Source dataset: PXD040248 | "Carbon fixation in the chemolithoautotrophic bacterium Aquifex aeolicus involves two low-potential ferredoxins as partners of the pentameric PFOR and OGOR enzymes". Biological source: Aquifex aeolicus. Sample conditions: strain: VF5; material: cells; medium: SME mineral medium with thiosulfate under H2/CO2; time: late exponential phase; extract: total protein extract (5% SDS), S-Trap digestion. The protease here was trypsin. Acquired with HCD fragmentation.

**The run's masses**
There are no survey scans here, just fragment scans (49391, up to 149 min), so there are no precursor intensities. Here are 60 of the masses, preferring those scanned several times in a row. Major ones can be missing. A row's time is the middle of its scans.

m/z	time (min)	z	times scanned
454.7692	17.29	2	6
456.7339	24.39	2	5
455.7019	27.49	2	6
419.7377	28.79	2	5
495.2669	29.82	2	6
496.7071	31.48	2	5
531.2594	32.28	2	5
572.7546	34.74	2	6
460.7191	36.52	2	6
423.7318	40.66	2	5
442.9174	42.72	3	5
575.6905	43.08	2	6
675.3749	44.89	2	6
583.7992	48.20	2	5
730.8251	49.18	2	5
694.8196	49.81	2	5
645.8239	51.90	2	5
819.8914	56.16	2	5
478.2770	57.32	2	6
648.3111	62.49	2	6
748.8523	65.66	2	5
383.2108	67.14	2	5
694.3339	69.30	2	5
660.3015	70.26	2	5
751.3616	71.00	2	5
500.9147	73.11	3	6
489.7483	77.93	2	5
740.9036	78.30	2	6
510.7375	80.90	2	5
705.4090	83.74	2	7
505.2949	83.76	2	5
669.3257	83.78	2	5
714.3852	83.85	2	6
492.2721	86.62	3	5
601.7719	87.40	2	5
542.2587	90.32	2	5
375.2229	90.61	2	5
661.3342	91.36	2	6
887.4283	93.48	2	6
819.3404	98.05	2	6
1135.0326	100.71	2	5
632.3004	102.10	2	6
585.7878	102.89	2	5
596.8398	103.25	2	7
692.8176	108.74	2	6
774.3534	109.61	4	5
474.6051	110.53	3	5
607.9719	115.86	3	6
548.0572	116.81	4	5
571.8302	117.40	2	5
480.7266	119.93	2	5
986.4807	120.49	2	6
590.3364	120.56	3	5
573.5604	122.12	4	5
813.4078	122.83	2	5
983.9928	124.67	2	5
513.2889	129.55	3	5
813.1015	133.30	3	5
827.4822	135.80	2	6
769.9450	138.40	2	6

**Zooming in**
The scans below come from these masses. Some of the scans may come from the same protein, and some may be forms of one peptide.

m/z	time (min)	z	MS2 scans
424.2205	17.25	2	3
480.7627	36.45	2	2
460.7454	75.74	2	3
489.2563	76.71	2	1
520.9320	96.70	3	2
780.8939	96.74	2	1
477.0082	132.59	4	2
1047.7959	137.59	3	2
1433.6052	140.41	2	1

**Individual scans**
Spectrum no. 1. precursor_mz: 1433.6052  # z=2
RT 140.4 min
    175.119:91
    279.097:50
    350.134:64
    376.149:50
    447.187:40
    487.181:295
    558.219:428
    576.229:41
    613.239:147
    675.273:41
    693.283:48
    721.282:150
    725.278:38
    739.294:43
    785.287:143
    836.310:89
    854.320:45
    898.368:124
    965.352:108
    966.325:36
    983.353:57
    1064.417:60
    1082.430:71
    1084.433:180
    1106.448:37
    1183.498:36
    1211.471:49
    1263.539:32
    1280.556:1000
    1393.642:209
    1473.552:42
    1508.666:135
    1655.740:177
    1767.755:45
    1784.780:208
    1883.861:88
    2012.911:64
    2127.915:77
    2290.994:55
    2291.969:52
Peptide matches:
1) EPYDAYDEVEFDIPVGEIGDC[+57.0215]YDR: 99%
From: NADH-quinone oxidoreductase subunit C/D 1 (nuoC1, O66826)
Peak annotations: [(175.119, "y1"), (279.097, "internal YD"), (350.134, "internal YDA"), (376.149, "internal PYD"), (447.187, "internal PYDA"), (487.181, "b4-H2O"), (558.219, "b5-H2O"), (576.229, "b5"), (613.239, "y4"), (721.282, "b6-H2O"), (725.278, "internal PYDAYD"), (739.294, "b6"), (785.287, "y6"), (836.310, "b7-H2O"), (854.320, "b7"), (898.368, "y7"), (965.352, "b8-H2O"), (983.353, "b8"), (1064.417, "b9-H2O"), (1082.430, "b9"), (1084.433, "y9"), (1183.498, "y10"), (1211.471, "b10"), (1263.539, "y11-NH3"), (1280.556, "y11"), (1393.642, "y12"), (1508.666, "y13"), (1655.740, "y14"), (1767.755, "y15-NH3"), (1784.780, "y15"), (1883.861, "y16"), (2127.915, "y18"), (2290.994, "y19")]

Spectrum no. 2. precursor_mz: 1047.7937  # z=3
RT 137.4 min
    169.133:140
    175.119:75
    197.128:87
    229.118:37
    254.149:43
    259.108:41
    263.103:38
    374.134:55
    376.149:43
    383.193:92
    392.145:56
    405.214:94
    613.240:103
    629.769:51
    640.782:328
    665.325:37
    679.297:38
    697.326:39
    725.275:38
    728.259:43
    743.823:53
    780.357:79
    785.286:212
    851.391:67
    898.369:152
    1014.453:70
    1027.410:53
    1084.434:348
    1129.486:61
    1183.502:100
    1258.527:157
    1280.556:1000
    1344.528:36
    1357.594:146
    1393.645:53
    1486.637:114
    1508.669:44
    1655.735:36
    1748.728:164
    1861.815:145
Compared with scan 1, this peptide measures about 275.16 Da heavier. Recurring here: that scan's y6, y7, y9, y10, y11, y12, y13 and y14. Shifted by that mass: scan 1's b5 to 851.391 (b7 here), b6 to 1014.453 (b8 here), b7 to 1129.486 (b9 here), b8 to 1258.527 (b10 here), b9 to 1357.594 (b11 here).
Peptide matches:
1) KFEPYDAYDEVEFDIPVGEIGDC[+57.0215]YDR: 99%
From: NADH-quinone oxidoreductase subunit C/D 1 (nuoC1, O66826)
Peak annotations: [(169.133, "internal PV-CO"), (175.119, "y1"), (197.128, "internal PV"), (229.118, "internal EV"), (254.149, "internal PVG"), (263.103, "internal FD"), (374.134, "internal EFD-H2O"), (376.149, "internal PYD"), (383.193, "internal PVGE"), (392.145, "internal EFD"), (405.214, "b3"), (613.240, "y4"), (629.769, "b10++"), (640.782, "y11++"), (665.325, "b5"), (679.297, "b11++"), (697.326, "y12++"), (725.275, "internal PYDAYD"), (728.259, "y5"), (743.823, "b12++"), (780.357, "b6"), (785.286, "y6"), (851.391, "b7"), (898.369, "y7"), (1014.453, "b8"), (1027.410, "y8"), (1084.434, "y9"), (1129.486, "b9"), (1183.502, "y10"), (1258.527, "b10"), (1280.556, "y11"), (1357.594, "b11"), (1393.645, "y12"), (1486.637, "b12"), (1508.669, "y13"), (1655.735, "y14"), (1748.728, "b14"), (1861.815, "b15")]

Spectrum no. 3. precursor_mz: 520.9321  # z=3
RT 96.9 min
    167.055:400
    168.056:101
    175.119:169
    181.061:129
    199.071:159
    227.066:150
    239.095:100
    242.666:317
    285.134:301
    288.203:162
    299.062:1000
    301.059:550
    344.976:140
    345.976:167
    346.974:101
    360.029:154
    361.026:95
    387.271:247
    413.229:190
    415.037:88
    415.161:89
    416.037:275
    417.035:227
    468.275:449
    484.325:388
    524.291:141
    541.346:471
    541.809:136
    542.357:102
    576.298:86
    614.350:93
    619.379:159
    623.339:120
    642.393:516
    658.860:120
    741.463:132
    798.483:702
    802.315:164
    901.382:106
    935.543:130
Peptide matches:
1) EDAYFHGVTGPVIR: 99%
From: NADH-quinone oxidoreductase subunit C/D 1 (nuoC1, O66826)
Peak annotations: [(175.119, "y1"), (227.066, "b2-H2O"), (242.666, "y4++"), (285.134, "internal FH"), (288.203, "y2"), (387.271, "y3"), (468.275, "y9++"), (484.325, "y4"), (541.346, "y5"), (541.809, "y10++"), (623.339, "y11++"), (642.393, "y6"), (658.860, "y12++"), (741.463, "y7"), (798.483, "y8"), (802.315, "b7-H2O"), (901.382, "b8-H2O"), (935.543, "y9")]

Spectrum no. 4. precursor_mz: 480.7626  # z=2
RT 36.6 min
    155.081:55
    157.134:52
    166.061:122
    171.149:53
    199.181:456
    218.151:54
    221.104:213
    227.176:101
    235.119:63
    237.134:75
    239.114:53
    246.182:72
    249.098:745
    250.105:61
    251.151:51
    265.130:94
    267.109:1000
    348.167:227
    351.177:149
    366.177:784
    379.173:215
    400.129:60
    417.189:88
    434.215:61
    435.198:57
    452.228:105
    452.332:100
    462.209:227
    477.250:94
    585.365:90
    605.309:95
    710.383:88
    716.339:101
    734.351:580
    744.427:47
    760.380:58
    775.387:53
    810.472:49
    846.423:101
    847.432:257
Peptide matches:
1) IIEQC[+57.0215]VAK: 99%
From: NADH-quinone oxidoreductase subunit C/D 1 (nuoC1, O66826)
Peak annotations: [(199.181, "a2"), (218.151, "y2"), (227.176, "b2"), (477.250, "y4"), (605.309, "y5"), (716.339, "y6-H2O"), (734.351, "y6"), (847.432, "y7")]

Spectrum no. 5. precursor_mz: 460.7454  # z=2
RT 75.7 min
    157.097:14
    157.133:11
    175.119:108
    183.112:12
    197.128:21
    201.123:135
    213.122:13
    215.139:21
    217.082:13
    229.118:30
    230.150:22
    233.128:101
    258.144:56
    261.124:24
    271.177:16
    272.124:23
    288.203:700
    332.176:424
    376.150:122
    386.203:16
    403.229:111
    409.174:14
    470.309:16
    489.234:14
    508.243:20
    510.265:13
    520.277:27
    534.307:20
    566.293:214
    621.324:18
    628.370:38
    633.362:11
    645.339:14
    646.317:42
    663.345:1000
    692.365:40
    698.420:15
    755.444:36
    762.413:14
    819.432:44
Peptide matches:
1) SGIPYDIR: 99%
From: NADH-quinone oxidoreductase subunit C/D 1 (nuoC1, O66826)
Peak annotations: [(175.119, "y1"), (201.123, "internal DI-CO"), (229.118, "internal DI"), (230.150, "a3"), (233.128, "internal PY-CO"), (258.144, "b3"), (261.124, "internal PY"), (271.177, "y2-NH3"), (288.203, "y2"), (332.176, "y5++"), (376.150, "internal PYD"), (386.203, "y3-NH3"), (403.229, "y3"), (489.234, "internal IPYD"), (566.293, "y4"), (645.339, "y5-H2O"), (646.317, "y5-NH3"), (663.345, "y5")]

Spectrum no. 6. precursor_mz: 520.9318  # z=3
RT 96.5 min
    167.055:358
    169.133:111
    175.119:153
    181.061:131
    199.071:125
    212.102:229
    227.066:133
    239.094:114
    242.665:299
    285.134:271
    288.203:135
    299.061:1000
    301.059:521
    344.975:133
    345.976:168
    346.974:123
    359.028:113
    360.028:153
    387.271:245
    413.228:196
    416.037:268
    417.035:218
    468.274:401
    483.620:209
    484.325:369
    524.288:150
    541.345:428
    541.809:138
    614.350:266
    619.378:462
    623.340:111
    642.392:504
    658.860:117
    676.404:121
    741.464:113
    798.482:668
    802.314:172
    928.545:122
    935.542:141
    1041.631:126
The same precursor as scan 3 and at about the same time. The peaks in common include scan 3's y6, y7, y8, y9, y9++, y10++, y11++ and y12++.
Peptide matches:
1) EDAYFHGVTGPVIR: 99%
From: NADH-quinone oxidoreductase subunit C/D 1 (nuoC1, O66826)
Peak annotations: [(175.119, "y1"), (227.066, "b2-H2O"), (242.665, "y4++"), (285.134, "internal FH"), (288.203, "y2"), (387.271, "y3"), (468.274, "y9++"), (484.325, "y4"), (541.345, "y5"), (541.809, "y10++"), (623.340, "y11++"), (642.392, "y6"), (658.860, "y12++"), (741.464, "y7"), (798.482, "y8"), (802.314, "b7-H2O"), (935.542, "y9")]

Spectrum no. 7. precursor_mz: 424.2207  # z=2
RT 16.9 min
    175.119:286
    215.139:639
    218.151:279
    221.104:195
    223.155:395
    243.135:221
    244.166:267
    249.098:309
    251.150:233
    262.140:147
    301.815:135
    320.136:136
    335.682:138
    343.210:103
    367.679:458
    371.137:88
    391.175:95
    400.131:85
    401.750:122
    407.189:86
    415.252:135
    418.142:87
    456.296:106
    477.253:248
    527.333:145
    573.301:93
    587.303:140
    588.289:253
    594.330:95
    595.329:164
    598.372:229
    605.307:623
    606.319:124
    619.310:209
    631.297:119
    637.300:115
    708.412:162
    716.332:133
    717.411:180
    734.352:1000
Against scan 4, this peptide measures about 113.08 Da lighter. Recurring here: scan 4's y2, y4, y5 and y6.
Peptide matches:
1) IEQC[+57.0215]VAK: 90%
From: NADH-quinone oxidoreductase subunit C/D 1 (nuoC1, O66826)
Peak annotations: [(215.139, "a2"), (218.151, "y2"), (243.135, "b2"), (367.679, "y6++"), (400.131, "internal EQC[+57.0215]-H2O"), (418.142, "internal EQC[+57.0215]"), (477.253, "y4"), (588.289, "y5-NH3"), (605.307, "y5"), (734.352, "y6")]

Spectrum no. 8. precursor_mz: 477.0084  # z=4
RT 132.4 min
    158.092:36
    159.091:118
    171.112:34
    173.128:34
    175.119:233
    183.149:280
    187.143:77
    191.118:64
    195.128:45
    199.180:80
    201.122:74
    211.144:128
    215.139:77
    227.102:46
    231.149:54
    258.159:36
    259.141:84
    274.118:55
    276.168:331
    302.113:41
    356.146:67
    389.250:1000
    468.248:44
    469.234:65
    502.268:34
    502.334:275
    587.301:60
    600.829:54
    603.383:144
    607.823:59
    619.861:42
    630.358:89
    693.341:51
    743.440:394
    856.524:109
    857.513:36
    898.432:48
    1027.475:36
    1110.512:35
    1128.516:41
Peptide matches:
1) KFPEELKDWETILTR: 99%
From: NADH-quinone oxidoreductase subunit C/D 1 (nuoC1, O66826)
Peak annotations: [(158.092, "y1-NH3"), (159.091, "immonium W"), (175.119, "y1"), (187.143, "internal TI-CO"), (195.128, "y3++"), (215.139, "internal TI"), (227.102, "internal PE"), (258.159, "b2-H2O"), (259.141, "b2-NH3"), (274.118, "internal DW-CO"), (276.168, "b2"), (302.113, "internal DW"), (356.146, "internal PEE"), (389.250, "y3"), (502.268, "b4"), (502.334, "y4"), (587.301, "b9++"), (603.383, "y5"), (693.341, "b11-H2O++")]

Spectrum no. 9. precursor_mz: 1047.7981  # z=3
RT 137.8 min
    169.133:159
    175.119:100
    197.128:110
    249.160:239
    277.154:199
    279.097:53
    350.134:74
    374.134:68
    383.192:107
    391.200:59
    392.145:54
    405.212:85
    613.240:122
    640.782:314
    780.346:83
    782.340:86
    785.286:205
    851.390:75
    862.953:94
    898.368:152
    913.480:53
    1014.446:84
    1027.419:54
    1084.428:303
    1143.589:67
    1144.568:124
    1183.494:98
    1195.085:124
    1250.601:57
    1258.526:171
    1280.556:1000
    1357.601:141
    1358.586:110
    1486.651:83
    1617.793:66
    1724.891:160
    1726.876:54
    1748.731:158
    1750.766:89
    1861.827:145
The same precursor as scan 2 and at about the same time. Recurring here: that scan's y4, y6, y7, y8, y9, y10, y11 and y11++.
Peptide matches:
1) KFEPYDAYDEVEFDIPVGEIGDC[+57.0215]YDR: 99%
From: NADH-quinone oxidoreductase subunit C/D 1 (nuoC1, O66826)
Peak annotations: [(169.133, "internal PV-CO"), (175.119, "y1"), (197.128, "internal PV"), (279.097, "internal YD"), (350.134, "internal YDA"), (374.134, "internal EFD-H2O"), (383.192, "internal PVGE"), (392.145, "internal EFD"), (405.212, "b3"), (613.240, "y4"), (640.782, "y11++"), (780.346, "b6"), (785.286, "y6"), (851.390, "b7"), (898.368, "y7"), (1014.446, "b8"), (1027.419, "y8"), (1084.428, "y9"), (1183.494, "y10"), (1258.526, "b10"), (1280.556, "y11"), (1357.601, "b11"), (1486.651, "b12"), (1748.731, "b14"), (1861.827, "b15")]

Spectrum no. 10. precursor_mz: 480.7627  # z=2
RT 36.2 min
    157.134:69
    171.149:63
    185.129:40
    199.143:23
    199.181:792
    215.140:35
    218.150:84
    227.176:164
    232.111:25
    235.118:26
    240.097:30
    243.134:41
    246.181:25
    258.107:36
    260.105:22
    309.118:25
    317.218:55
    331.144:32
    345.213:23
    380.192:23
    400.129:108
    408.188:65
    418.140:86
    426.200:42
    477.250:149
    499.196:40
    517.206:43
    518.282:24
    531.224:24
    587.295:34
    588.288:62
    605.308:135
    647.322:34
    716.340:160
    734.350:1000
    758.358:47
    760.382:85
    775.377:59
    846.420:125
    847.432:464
The same precursor as scan 4 and at about the same time. Shared peaks include scan 4's b2, y2, y4, y5, y6 and y7.
Peptide matches:
1) IIEQC[+57.0215]VAK: 99%
From: NADH-quinone oxidoreductase subunit C/D 1 (nuoC1, O66826)
Peak annotations: [(199.181, "a2"), (215.140, "internal IE-CO"), (218.150, "y2"), (227.176, "b2"), (232.111, "internal C[+57.0215]V-CO"), (240.097, "internal EQ-H2O"), (243.134, "internal IE"), (258.107, "internal EQ"), (260.105, "internal C[+57.0215]V"), (317.218, "y3"), (331.144, "internal C[+57.0215]VA"), (400.129, "internal EQC[+57.0215]-H2O"), (418.140, "internal EQC[+57.0215]"), (477.250, "y4"), (517.206, "internal EQC[+57.0215]V"), (531.224, "internal IEQC[+57.0215]"), (605.308, "y5"), (716.340, "y6-H2O"), (734.350, "y6"), (847.432, "y7")]

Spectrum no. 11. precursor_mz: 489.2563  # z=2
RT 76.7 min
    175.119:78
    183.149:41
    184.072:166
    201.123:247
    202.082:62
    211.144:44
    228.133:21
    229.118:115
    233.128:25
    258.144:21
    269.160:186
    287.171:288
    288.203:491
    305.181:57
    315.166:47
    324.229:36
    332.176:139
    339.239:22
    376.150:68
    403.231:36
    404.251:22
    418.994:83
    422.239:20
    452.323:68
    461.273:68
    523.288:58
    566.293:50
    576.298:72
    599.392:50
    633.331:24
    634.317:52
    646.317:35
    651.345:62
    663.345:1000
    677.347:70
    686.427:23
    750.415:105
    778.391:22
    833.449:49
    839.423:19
Relative to scan 5, this peptide measures about 57.02 Da heavier. The peaks in common include scan 5's y1, y2, y3, y4, y5 and y5++. Moved by the same mass: scan 5's b3 to 315.166 (b4 here).
Peptide matches:
1) GSGIPYDIR: 99%
From: NADH-quinone oxidoreductase subunit C/D 1 (nuoC1, O66826)
Peak annotations: [(175.119, "y1"), (183.149, "internal IP-CO"), (184.072, "b3-H2O"), (202.082, "b3"), (211.144, "internal IP"), (258.144, "internal SGI"), (287.171, "a4"), (288.203, "y2"), (315.166, "b4"), (332.176, "y5++"), (376.150, "internal PYD"), (403.231, "y3"), (566.293, "y4"), (646.317, "y5-NH3"), (663.345, "y5"), (833.449, "y7")]
Further peaks fit a co-eluting peptide: DLVQTFQK/2 at m/z 489.77, with b2 229.118, y3 422.239, y4 523.288, y5 651.345, y6 750.415

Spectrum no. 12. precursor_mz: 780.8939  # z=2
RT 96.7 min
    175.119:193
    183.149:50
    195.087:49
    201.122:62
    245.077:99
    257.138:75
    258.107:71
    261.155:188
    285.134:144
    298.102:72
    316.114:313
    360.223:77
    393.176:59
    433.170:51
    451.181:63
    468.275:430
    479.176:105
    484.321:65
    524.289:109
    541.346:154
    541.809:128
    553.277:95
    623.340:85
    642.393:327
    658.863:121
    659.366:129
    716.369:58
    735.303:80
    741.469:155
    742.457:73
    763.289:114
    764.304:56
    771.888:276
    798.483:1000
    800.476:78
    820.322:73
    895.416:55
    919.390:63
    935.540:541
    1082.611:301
The same neutral mass as scan 6, in a different charge state and at about the same time. The peaks in common include that scan's y5, y6, y8, y9, y9++, y10++, y11++ and y12++.
Peptide matches:
1) EDAYFHGVTGPVIR: 99%
From: NADH-quinone oxidoreductase subunit C/D 1 (nuoC1, O66826)
Peak annotations: [(175.119, "y1"), (195.087, "internal HG"), (201.122, "internal VT"), (245.077, "b2"), (257.138, "internal FH-CO"), (285.134, "internal FH"), (298.102, "b3-H2O"), (316.114, "b3"), (451.181, "a4"), (468.275, "y9++"), (479.176, "b4"), (484.321, "y4"), (541.346, "y5"), (541.809, "y10++"), (623.340, "y11++"), (642.393, "y6"), (658.863, "y12++"), (659.366, "y12++ isotope"), (716.369, "y13++"), (771.888, "prec-H2O++"), (798.483, "y8"), (820.322, "b7"), (919.390, "b8"), (935.540, "y9"), (1082.611, "y10")]

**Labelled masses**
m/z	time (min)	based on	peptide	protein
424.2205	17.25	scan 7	IEQC[+57.0215]VAK	nuoC1
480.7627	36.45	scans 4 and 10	IIEQC[+57.0215]VAK	nuoC1
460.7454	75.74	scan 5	SGIPYDIR	nuoC1
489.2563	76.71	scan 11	GSGIPYDIR	nuoC1
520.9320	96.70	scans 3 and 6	EDAYFHGVTGPVIR	nuoC1
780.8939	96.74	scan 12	EDAYFHGVTGPVIR	nuoC1
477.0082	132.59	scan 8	KFPEELKDWETILTR	nuoC1
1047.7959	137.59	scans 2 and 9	KFEPYDAYDEVEFDIPVGEIGDC[+57.0215]YDR	nuoC1
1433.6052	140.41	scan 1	EPYDAYDEVEFDIPVGEIGDC[+57.0215]YDR	nuoC1

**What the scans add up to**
- Scans 1, 2, 3, 4, 5, 6, 7, 8, 9, 10, 11 and 12: 8 peptides of NADH-quinone oxidoreductase subunit C/D 1 (nuoC1, O66826). These scans cover residues 391-405, 422-470 and 484-491 of its 593 residues.